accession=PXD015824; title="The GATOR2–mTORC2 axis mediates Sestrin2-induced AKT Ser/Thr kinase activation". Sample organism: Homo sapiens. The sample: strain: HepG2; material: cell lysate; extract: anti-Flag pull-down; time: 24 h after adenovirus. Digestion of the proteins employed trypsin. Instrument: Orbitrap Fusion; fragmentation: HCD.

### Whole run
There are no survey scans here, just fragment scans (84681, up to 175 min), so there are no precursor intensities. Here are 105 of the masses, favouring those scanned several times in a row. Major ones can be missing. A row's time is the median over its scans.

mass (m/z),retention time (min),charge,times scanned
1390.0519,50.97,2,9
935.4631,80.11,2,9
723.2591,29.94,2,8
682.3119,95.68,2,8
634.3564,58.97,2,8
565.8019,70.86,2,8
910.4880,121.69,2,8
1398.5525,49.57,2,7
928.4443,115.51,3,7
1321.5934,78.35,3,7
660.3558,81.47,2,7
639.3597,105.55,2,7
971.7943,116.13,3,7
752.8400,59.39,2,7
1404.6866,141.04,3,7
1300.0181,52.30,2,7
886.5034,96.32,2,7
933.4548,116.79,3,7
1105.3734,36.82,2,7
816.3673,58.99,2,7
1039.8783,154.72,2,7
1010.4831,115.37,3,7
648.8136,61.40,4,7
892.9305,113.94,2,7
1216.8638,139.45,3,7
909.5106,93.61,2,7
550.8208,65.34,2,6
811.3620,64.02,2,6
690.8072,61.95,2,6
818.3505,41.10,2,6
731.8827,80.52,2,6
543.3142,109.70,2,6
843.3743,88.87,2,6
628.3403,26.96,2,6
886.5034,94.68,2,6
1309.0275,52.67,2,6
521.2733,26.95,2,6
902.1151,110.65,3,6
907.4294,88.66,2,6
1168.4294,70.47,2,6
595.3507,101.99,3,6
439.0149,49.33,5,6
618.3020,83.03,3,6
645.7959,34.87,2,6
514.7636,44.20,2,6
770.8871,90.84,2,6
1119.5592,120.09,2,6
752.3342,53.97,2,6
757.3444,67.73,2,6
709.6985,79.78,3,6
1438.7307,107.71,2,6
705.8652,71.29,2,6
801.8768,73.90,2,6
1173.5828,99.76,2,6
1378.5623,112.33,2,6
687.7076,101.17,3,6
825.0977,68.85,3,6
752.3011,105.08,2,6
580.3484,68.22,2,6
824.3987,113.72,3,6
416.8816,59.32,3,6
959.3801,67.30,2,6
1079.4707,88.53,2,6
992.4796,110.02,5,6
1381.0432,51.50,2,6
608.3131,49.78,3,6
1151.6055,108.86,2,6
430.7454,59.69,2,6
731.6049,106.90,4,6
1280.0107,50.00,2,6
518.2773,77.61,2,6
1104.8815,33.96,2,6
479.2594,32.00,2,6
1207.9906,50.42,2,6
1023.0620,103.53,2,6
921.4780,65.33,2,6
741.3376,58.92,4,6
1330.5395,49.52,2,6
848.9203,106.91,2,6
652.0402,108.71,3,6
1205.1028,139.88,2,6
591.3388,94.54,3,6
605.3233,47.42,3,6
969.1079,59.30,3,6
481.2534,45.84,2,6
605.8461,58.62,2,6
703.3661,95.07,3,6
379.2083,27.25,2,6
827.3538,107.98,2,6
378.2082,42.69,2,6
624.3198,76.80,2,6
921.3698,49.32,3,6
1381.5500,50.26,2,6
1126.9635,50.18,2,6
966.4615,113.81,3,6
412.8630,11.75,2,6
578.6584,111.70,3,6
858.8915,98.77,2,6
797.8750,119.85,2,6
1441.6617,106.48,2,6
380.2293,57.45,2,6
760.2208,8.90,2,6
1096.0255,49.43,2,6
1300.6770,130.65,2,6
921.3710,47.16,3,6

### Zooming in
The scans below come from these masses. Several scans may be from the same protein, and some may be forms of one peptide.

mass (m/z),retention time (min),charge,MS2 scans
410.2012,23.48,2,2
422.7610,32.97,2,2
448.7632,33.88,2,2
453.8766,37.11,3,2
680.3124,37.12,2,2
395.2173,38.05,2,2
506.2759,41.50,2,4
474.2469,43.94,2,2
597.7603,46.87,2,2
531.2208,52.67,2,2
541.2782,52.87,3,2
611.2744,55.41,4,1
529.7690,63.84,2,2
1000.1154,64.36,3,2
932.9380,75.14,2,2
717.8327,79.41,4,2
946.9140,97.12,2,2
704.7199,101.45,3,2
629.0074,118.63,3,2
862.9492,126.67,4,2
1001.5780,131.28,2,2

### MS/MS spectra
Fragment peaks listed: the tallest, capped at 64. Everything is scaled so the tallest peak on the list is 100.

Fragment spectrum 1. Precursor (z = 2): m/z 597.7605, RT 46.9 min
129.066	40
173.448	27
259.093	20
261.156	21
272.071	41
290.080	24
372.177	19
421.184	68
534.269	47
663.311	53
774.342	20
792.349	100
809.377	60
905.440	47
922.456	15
Peak annotations: {"y2 +NK": 261.16, "y3 +C[Carbamidomethyl]": 421.18, "y4 +L": 534.27, "y5 +E": 663.31, "y6 +E": 792.35, "y7 +I": 905.44, "b2 +EC[Carbamidomethyl]": 290.08, "b6": 774.34, "b2-H2O": 272.07, "int. EE": 259.09, "int. IEE": 372.18}
Sequence: EC[Carbamidomethyl]IEELC[Carbamidomethyl]NK, near certain

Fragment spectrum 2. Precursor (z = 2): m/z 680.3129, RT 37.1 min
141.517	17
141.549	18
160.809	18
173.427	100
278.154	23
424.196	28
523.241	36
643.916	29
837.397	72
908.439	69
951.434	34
Peak annotations: {"y2 +MK": 278.15, "y4 +NM": 523.24, "y9": 908.44, "b10": 837.40, "b11 +N": 951.43}
Sequence: ADAGHAGVSANMMK, very likely

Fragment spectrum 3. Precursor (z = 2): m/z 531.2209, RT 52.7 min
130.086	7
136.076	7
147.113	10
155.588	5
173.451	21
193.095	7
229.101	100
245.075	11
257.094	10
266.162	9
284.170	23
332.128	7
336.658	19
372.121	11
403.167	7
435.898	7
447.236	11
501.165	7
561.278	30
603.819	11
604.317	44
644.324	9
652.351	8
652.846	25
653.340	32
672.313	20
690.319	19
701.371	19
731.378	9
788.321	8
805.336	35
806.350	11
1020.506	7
Peak annotations: {"y1 +K": 147.11, "y2 +H": 284.17, "y3 +Y": 447.24, "y4 +N": 561.28, "y5 +E": 690.32, "y6 +D": 805.34, "b2 +C[Pyro-carbamidomethyl]L": 257.09, "b3 +D": 372.12, "b4 +E": 501.17, "y1-NH3": 130.09, "y2-H2O": 266.16, "y5-H2O": 672.31, "y5-H2O++": 336.66, "y6-NH3": 788.32, "a2": 229.10, "int. DE": 245.08, "Imm-Y": 136.08}
Sequence: C[Pyro-carbamidomethyl]LDENYHK, likely

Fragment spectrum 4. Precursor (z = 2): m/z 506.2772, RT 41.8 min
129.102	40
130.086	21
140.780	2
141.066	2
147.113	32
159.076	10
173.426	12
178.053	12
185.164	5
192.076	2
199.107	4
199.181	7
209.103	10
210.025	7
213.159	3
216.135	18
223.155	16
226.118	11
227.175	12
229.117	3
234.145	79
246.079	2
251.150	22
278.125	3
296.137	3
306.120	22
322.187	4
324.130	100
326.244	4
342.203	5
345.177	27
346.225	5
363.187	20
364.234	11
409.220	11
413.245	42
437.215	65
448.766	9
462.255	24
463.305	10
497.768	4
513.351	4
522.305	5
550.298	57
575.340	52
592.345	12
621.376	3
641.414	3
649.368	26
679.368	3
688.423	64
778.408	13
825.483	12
Peak annotations: {"y1 +K": 147.11, "y2 +S": 234.15, "y3 +E": 363.19, "y4 +V": 462.26, "y5 +L": 575.34, "y6 +L": 688.42, "y7 +H": 825.48, "y7++": 413.25, "y8++ +A": 448.77, "b3 +DAH": 324.13, "b4 +L": 437.22, "b5 +L": 550.30, "b6 +V": 649.37, "b7 +E": 778.41, "y1-H2O": 129.10, "y1-NH3": 130.09, "y2-H2O": 216.14, "y3-H2O": 345.18, "b3-H2O": 306.12, "a2": 159.08, "a3": 296.14, "a4": 409.22, "a5": 522.31, "a6": 621.38, "prec-NH3++": 497.77, "int. LV-CO": 185.16, "int. LL-CO": 199.18, "int. AH": 209.10, "int. LV": 213.16, "int. HL-CO": 223.16, "int. LL": 227.18, "int. VE": 229.12, "int. HL": 251.15, "int. AHL": 322.19, "int. LLV": 326.24, "int. LVE": 342.20, "int. HLL": 364.23, "int. HLLV": 463.31}
Sequence: DAHLLVESK, near certain

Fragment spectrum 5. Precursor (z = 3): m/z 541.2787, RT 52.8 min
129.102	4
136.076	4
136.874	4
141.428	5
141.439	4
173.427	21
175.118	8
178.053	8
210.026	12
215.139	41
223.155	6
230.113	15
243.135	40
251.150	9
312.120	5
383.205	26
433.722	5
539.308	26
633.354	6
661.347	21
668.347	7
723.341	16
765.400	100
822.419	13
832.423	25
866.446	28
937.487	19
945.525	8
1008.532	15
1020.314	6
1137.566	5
Peak annotations: {"y1 +R": 175.12, "y5": 539.31, "y6 +E": 668.35, "y7 +P": 765.40, "y7++": 383.21, "y8 +T": 866.45, "y8++": 433.72, "y9 +A": 937.49, "y10 +A": 1008.53, "y11 +E": 1137.57, "b2 +LE": 243.14, "a2": 215.14}
Sequence: LELEEAATPEGHAVR, near certain

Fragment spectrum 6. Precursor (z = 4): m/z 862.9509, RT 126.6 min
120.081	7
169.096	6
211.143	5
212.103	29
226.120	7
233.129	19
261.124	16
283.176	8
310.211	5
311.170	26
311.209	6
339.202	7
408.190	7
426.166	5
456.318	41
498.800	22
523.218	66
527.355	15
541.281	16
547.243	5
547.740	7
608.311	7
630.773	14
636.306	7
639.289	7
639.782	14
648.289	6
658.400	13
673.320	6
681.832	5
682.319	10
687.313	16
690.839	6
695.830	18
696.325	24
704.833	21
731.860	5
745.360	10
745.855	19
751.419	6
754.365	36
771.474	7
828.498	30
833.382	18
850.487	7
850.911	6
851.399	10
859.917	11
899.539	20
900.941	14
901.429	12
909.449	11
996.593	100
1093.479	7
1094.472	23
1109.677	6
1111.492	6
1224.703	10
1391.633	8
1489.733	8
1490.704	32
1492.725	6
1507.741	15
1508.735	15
Peak annotations: {"y4": 456.32, "y5 +A": 527.36, "y6 +M": 658.40, "y7 +L": 771.47, "y8 +G": 828.50, "y9 +A": 899.54, "y10 +P": 996.59, "y10++": 498.80, "y11 +L": 1109.68, "y12 +D": 1224.70, "b10": 1111.49, "b12++ +PS": 648.29, "b13++ +L": 704.83, "b14 +V": 1507.74, "b14++": 754.37, "b16++ +PN": 859.92, "b17++ +V": 909.45, "b10-H2O": 1093.48, "b10-NH3": 1094.47, "b10-H2O++": 547.24, "b10-NH3++": 547.74, "b12-H2O++": 639.29, "b12-NH3++": 639.78, "b13-NH3": 1391.63, "b13-H2O++": 695.83, "b13-NH3++": 696.33, "b14-NH3": 1490.70, "b14-H2O++": 745.36, "b14-NH3++": 745.86, "b16-H2O++": 850.91, "b16-NH3++": 851.40, "b17-NH3++": 900.94, "int. PA": 169.10, "int. LP": 211.14, "int. PN": 212.10, "int. PAG": 226.12, "int. PY-CO": 233.13, "int. PY": 261.12, "int. LVP": 310.21, "int. VPN": 311.17, "int. LPAG": 339.20, "int. PYF": 408.19, "int. YFD": 426.17, "int. PYFD": 523.22, "int. PAGLMA": 541.28, "int. PYFDL": 636.31, "Imm-F": 120.08, "b14 isotope": 1508.74}
Sequence: QGPPHINHDDPSLVPNVPYFDLPAGLMAPLVK, very likely

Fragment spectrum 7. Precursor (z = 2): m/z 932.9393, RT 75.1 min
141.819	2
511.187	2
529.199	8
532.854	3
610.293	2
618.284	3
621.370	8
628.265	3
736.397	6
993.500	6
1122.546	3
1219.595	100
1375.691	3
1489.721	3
Peak annotations: {"y11": 1219.60, "y11++": 610.29, "y12 +R": 1375.69, "y13 +N": 1489.72}
Sequence: M[Oxidation]LDNRKMGDMPEINGK, toss-up

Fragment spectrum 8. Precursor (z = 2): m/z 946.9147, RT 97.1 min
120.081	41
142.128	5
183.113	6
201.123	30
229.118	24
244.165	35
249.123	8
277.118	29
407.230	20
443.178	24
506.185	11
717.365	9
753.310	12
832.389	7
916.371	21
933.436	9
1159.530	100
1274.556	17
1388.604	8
Peak annotations: {"y2 +PK": 244.17, "y3 +Y": 407.23, "y5 +YF": 717.37, "y6 +D": 832.39, "y7 +T": 933.44, "y9 +PE": 1159.53, "y10 +D": 1274.56, "y11 +N": 1388.60, "b2 +EV": 229.12, "a2": 201.12, "int. FE-CO": 249.12, "int. FE": 277.12, "int. DPET": 443.18, "int. FEND": 506.19, "int. PETDYF": 753.31, "Imm-F": 120.08}
Sequence: EVFENDPETDYFYPK, near certain

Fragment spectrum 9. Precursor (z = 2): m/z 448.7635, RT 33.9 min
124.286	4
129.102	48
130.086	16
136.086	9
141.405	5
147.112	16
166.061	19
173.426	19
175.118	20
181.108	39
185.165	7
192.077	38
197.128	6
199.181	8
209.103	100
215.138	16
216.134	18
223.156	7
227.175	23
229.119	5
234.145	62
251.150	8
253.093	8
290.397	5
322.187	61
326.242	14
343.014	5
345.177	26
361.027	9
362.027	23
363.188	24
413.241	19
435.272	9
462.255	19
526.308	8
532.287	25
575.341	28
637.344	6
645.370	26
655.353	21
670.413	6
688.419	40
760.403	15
Against scan 4, this peptide measures about 115.03 Da lighter. Shared peaks include that scan's y1, y2, y3, y4, y5, y6 and y7++. Moved by the same mass: that scan's b3 to 209.10 (b2 here), b4 to 322.19 (b3 here), b5 to 435.27 (b4 here).
Peak annotations: {"y1 +K": 147.11, "y2 +S": 234.15, "y3 +E": 363.19, "y4 +V": 462.26, "y5 +L": 575.34, "y6 +L": 688.42, "y7++ +H": 413.24, "b2 +AH": 209.10, "b3 +L": 322.19, "b4 +L": 435.27, "y1-H2O": 129.10, "y1-NH3": 130.09, "y2-H2O": 216.13, "y3-H2O": 345.18, "y6-H2O": 670.41, "b6-H2O": 645.37, "a2": 181.11, "int. LL-CO": 199.18, "int. HL-CO": 223.16, "int. LL": 227.18, "int. VE": 229.12, "int. HL": 251.15, "int. LLV": 326.24}
Sequence: AHLLVESK, near certain

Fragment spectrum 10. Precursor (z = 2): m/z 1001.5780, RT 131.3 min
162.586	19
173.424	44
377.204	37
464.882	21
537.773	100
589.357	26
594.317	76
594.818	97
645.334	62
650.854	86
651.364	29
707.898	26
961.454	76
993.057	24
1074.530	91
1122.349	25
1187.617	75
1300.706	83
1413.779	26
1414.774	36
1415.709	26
Peak annotations: {"y3 +TEK": 377.20, "y5 +LV": 589.36, "b5": 645.33, "b8 +AMN": 961.45, "b9 +L": 1074.53, "b9++": 537.77, "b10 +I": 1187.62, "b10++": 594.32, "b11 +L": 1300.71, "b11++": 650.85, "b12 +L": 1413.78, "prec-NH3++": 993.06, "b10++ isotope": 594.82, "b12 isotope": 1414.77}
Sequence: RYIPDAMNLILLLVTEK, very likely

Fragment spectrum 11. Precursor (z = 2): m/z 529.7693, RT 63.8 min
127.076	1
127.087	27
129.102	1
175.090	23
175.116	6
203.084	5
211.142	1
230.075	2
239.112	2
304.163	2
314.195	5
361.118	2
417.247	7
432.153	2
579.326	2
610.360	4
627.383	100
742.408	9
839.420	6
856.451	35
Peak annotations: {"y1 +R": 175.12, "y2 +E": 304.16, "y3 +L": 417.25, "y5 +PL": 627.38, "y5++": 314.20, "y6 +D": 742.41, "y7 +N": 856.45, "b2 +AM": 203.08, "b4 +ND": 432.15, "y5-NH3": 610.36, "y7-NH3": 839.42, "a2": 175.09, "int. PL": 211.14, "int. ND": 230.08, "int. MND": 361.12}
Sequence: AMNDPLLER, near certain

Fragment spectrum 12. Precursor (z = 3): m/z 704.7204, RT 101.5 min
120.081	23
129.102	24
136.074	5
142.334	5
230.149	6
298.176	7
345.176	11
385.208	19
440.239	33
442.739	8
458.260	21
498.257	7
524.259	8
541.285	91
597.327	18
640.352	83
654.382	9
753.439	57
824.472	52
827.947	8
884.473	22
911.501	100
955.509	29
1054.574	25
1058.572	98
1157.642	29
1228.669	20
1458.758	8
Peak annotations: {"y4": 440.24, "y5 +T": 541.29, "y6 +V": 640.35, "y7 +L": 753.44, "y8 +A": 824.47, "y9 +S": 911.50, "y10 +F": 1058.57, "y11 +V": 1157.64, "y12 +A": 1228.67, "y14 +TE": 1458.76, "y16++ +PV": 827.95, "b2 +TK": 230.15, "b3 +D": 345.18, "b4 +L": 458.26, "b6 +PV": 654.38, "b8 +TE": 884.47, "b8++": 442.74, "b9 +A": 955.51, "b10 +V": 1054.57, "y5-NH3": 524.26, "int. PVT": 298.18, "int. PVTEA": 498.26, "int. PVTEAV": 597.33, "Imm-F": 120.08}
Sequence: TKDLPVTEAVFSALVTGHAR, near certain

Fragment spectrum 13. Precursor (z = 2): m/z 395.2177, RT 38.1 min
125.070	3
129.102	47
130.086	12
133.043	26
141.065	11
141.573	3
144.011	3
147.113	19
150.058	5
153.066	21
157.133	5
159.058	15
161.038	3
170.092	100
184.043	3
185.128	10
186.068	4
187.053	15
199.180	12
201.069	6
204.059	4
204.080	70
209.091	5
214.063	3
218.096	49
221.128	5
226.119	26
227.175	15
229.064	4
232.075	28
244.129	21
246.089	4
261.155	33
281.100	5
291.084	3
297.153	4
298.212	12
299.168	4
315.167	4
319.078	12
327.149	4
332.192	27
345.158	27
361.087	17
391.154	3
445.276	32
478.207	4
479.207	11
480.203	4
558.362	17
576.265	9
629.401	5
Peak annotations: {"y1 +K": 147.11, "y2 +N": 261.16, "y3 +A": 332.19, "y4 +L": 445.28, "y5 +L": 558.36, "y6 +A": 629.40, "b2 +C[Carbamidomethyl]A": 232.08, "b3 +L": 345.16, "y1-H2O": 129.10, "y1-NH3": 130.09, "y2-NH3": 244.13, "y3-NH3": 315.17, "b2-H2O": 214.06, "b3-H2O": 327.15, "a1": 133.04, "a2": 204.08, "int. AL-CO": 157.13, "int. AL": 185.13, "int. LL-CO": 199.18, "int. LL": 227.18, "int. ALL": 298.21, "int. LAN": 299.17}
Sequence: C[Carbamidomethyl]ALLANK, near certain

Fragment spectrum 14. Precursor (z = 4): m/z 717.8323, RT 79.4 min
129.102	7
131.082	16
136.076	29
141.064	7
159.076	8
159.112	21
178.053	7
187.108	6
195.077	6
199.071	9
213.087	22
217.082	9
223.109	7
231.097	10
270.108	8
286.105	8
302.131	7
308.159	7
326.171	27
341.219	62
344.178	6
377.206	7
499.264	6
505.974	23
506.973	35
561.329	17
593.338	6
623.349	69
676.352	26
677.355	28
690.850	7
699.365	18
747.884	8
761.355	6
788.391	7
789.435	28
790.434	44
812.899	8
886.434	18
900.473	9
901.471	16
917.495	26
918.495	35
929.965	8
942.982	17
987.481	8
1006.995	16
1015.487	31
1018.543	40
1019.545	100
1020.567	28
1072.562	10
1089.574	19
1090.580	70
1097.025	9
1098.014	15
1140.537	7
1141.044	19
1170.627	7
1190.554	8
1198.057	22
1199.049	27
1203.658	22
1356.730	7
Peak annotations: {"y3 +PPK": 341.22, "y6 +PGQ": 623.35, "y10": 1170.63, "y11 +W": 1356.73, "y13++ +MH": 812.90, "y14++ +F": 886.43, "y15++ +S": 929.97, "y17++ +GN": 1015.49, "y18++ +Y": 1097.03, "y19++ +S": 1140.54, "y20++ +D": 1198.06, "b2 +AS": 159.08, "y1-H2O": 129.10, "y17-NH3++": 1007.00, "b2-H2O": 141.06, "b3-H2O": 270.11, "a2": 131.08, "Imm-Y": 136.08, "y19++ isotope": 1141.04}
Sequence: ASESVDSYGNSFMHWYQQKPGQPPK, near certain
Probably mixed in: ETLATQLDLAETK, charge 2, m/z 716.88; its peaks: b2 231.10, y3 377.21, y6 676.35, y7 789.44, y8 917.50, y9 1018.54, y10 1089.57

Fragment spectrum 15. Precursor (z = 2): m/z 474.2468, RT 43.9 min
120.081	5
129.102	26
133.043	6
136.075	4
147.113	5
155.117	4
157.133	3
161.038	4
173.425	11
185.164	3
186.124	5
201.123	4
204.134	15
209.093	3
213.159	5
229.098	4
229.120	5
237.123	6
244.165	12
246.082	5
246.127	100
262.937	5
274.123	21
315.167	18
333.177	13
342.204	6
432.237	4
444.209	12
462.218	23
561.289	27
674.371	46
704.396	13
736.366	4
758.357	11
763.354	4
Peak annotations: {"y1 +K": 147.11, "y2 +G": 204.13, "y3 +E": 333.18, "y4 +E": 462.22, "y5 +V": 561.29, "y6 +I": 674.37, "b2 +C[Carbamidomethyl]I": 274.12, "y1-H2O": 129.10, "y2-H2O": 186.12, "y3-H2O": 315.17, "y4-H2O": 444.21, "a1": 133.04, "a2": 246.13, "int. IV-CO": 185.16, "int. VE-CO": 201.12, "int. IV": 213.16, "int. VE": 229.12, "int. IVE": 342.20}
Sequence: C[Carbamidomethyl]IIVEEGK, near certain

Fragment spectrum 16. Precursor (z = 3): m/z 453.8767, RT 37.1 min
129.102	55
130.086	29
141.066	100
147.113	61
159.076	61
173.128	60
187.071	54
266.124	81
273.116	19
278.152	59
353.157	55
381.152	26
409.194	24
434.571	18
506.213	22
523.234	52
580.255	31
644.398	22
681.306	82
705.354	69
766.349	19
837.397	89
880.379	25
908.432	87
Same neutral mass as scan 2, in a different charge state and at about the same time. Recurring here: that scan's b10, y2 and y9.
Peak annotations: {"y1 +K": 147.11, "y2 +M": 278.15, "y3 +M": 409.19, "y6 +SAN": 681.31, "y9 +AGV": 908.43, "b2 +AD": 187.07, "b6": 523.23, "b7 +G": 580.26, "b9 +VS": 766.35, "b10 +A": 837.40, "y1-H2O": 129.10, "y1-NH3": 130.09, "y4-NH3": 506.21, "a2": 159.08, "int. AGH": 266.12, "int. DAGH": 381.15}
Sequence: ADAGHAGVSANMMK, near certain

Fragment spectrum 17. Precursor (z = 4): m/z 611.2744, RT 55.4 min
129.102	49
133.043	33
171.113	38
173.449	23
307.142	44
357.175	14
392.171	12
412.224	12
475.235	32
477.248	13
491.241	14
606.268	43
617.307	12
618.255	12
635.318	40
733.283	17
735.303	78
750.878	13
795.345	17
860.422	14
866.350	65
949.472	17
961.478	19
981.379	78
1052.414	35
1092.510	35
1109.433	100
Peak annotations: {"y2 +C[Carbamidomethyl]K": 307.14, "y4 +AV": 477.25, "y6 +GT": 635.32, "y7 +C[Carbamidomethyl]": 795.35, "y10 +PSI": 1092.51, "b5": 618.26, "b6 +D": 733.28, "y1-H2O": 129.10, "y6-H2O": 617.31, "Imm-C(cam)": 133.04}
Sequence: DC[Carbamidomethyl]KDVDEC[Carbamidomethyl]SLKPSIC[Carbamidomethyl]GTAVC[Carbamidomethyl]K, very likely

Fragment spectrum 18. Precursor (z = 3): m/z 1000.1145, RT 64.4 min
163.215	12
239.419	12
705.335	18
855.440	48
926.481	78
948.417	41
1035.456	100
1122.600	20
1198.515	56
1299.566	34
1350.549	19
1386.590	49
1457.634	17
Peak annotations: {"y5": 705.34, "y7 +NE": 948.42, "y8 +S": 1035.46, "y9 +Y": 1198.52, "y10 +T": 1299.57, "y11 +S": 1386.59, "y12 +A": 1457.63, "b8": 855.44, "b9 +A": 926.48, "b11 +PV": 1122.60}
Sequence: KSPC[Carbamidomethyl]PSVVAPVC[Carbamidomethyl]GSDASTYSNEC[Carbamidomethyl]ELQR, very likely

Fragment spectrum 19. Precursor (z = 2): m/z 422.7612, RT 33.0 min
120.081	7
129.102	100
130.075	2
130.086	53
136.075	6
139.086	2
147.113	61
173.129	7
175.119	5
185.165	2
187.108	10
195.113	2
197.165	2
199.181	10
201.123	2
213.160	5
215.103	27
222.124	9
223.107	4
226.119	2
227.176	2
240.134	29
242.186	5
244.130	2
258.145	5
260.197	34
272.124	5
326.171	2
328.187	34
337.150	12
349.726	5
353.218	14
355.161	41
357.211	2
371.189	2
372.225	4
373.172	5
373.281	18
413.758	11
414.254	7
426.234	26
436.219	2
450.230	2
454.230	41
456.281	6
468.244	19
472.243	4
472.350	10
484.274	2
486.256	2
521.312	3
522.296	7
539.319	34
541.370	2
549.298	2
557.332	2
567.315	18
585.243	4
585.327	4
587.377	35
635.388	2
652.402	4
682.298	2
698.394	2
Peak annotations: {"y1 +K": 147.11, "y2 +I": 260.20, "y3 +L": 373.28, "y4 +V": 472.35, "y5 +D": 587.38, "b2 +EK": 258.15, "b3 +D": 373.17, "b4 +V": 472.24, "b5 +L": 585.33, "y1-H2O": 129.10, "y1-NH3": 130.09, "y2-H2O": 242.19, "y6-NH3++": 349.73, "b2-H2O": 240.13, "b3-H2O": 355.16, "b4-H2O": 454.23, "b5-H2O": 567.32, "a5": 557.33, "prec-H2O++": 413.76, "int. VL-CO": 185.17, "int. DV-CO": 187.11, "int. LI-CO": 199.18, "int. VL": 213.16, "int. DV": 215.10, "int. LI": 227.18, "int. KD": 244.13, "int. DVL": 328.19, "int. KDVL": 456.28}
Sequence: EKDVLIK, near certain

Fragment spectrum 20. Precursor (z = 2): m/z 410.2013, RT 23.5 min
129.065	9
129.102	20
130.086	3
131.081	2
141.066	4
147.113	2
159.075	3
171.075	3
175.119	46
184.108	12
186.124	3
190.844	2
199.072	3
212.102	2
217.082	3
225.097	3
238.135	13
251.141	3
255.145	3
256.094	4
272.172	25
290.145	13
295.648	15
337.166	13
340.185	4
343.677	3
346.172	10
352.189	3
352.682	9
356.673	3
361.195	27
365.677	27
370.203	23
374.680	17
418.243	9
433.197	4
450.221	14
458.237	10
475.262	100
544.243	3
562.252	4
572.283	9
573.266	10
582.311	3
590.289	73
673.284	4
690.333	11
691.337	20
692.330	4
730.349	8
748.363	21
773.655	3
Peak annotations: {"y1 +R": 175.12, "y2 +D": 290.15, "y3 +K": 418.24, "y4 +G": 475.26, "y4++": 238.14, "y5 +D": 590.29, "y5++": 295.65, "y6 +T": 691.34, "y6++": 346.17, "y7 +G": 748.36, "y7++": 374.68, "b2 +AG": 129.07, "y4-NH3": 458.24, "y5-H2O": 572.28, "y5-NH3": 573.27, "y6-H2O++": 337.17, "y7-H2O": 730.35, "y7-H2O++": 365.68, "b3-H2O": 212.10, "int. GT-CO": 131.08, "int. GT-H2O": 141.07, "int. GT": 159.08, "int. GK": 186.12, "int. TD-H2O": 199.07, "int. TD": 217.08}
Sequence: AGTDGKDR, near certain

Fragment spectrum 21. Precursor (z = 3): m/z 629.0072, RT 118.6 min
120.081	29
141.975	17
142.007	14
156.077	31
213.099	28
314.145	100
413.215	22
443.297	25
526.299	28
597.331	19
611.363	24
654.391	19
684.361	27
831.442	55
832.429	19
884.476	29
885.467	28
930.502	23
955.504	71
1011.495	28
Relative to scan 12, this peptide measures about 227.14 Da lighter. Recurring here: scan 12's b6, b8 and b9. Shifted by that mass: scan 12's y4 to 213.10 (y2 here), y5 to 314.15 (y3 here), y6 to 413.22 (y4 here), y7 to 526.30 (y5 here), y8 to 597.33 (y6 here).
Peak annotations: {"y1 +H": 156.08, "y2 +G": 213.10, "y3 +T": 314.15, "y4 +V": 413.22, "y5 +L": 526.30, "y6 +A": 597.33, "y7 +S": 684.36, "y8 +F": 831.44, "y9 +V": 930.50, "b6": 654.39, "b8 +TE": 884.48, "b9 +A": 955.50, "Imm-F": 120.08}
Sequence: TKDLPVTEAVFSALVTGH, near certain

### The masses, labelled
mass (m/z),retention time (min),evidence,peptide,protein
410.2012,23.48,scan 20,AGTDGKDR,DHX15
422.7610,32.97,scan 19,EKDVLIK,LRPPRC
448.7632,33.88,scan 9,AHLLVESK,LRPPRC
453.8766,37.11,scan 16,ADAGHAGVSANMMK,SPIN1
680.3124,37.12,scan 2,ADAGHAGVSANMMK,SPIN1
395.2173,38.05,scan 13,C[Carbamidomethyl]ALLANK,LRPPRC
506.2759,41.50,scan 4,DAHLLVESK,LRPPRC
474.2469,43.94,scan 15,C[Carbamidomethyl]IIVEEGK,DSTN
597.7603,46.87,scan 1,EC[Carbamidomethyl]IEELC[Carbamidomethyl]NK,PROS1
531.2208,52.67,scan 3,C[Pyro-carbamidomethyl]LDENYHK (uncertain),"HGD, if the peptide is right"
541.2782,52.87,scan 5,LELEEAATPEGHAVR,LAMA5
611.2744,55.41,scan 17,DC[Carbamidomethyl]KDVDEC[Carbamidomethyl]SLKPSIC[Carbamidomethyl]GTAVC[Carbamidomethyl]K,PROS1
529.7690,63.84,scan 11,AMNDPLLER,DHX15
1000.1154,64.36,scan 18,KSPC[Carbamidomethyl]PSVVAPVC[Carbamidomethyl]GSDASTYSNEC[Carbamidomethyl]ELQR,AGRN
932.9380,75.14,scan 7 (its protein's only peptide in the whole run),M[Oxidation]LDNRKMGDMPEINGK (uncertain),"UBP1, if the peptide is right (rests on one peptide)"
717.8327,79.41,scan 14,ASESVDSYGNSFMHWYQQKPGQPPK,-
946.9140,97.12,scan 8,EVFENDPETDYFYPK,PROS1
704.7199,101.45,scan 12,TKDLPVTEAVFSALVTGHAR,LRPPRC
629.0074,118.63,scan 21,TKDLPVTEAVFSALVTGH,LRPPRC
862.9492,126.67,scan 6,QGPPHINHDDPSLVPNVPYFDLPAGLMAPLVK,CHERP
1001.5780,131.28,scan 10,RYIPDAMNLILLLVTEK,LRPPRC

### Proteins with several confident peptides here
- Scans 1, 8 and 17: 3 peptides of Vitamin K-dependent protein S (PROS1, P07225). These scans cover residues 57-65, 70-84 and 198-218 of its 676 residues.
- Scans 4, 9, 10, 12, 13, 19 and 21: 7 peptides of Leucine-rich PPR motif-containing protein, mitochondrial (LRPPRC, P42704). These scans cover residues 225-244, 333-349, 413-419, 641-649 and 776-782 of its 1394 residues.
- Scans 11 and 20: 2 peptides of ATP-dependent RNA helicase DHX15 (DHX15, O43143). These scans cover residues 20-27 and 245-253 of its 795 residues.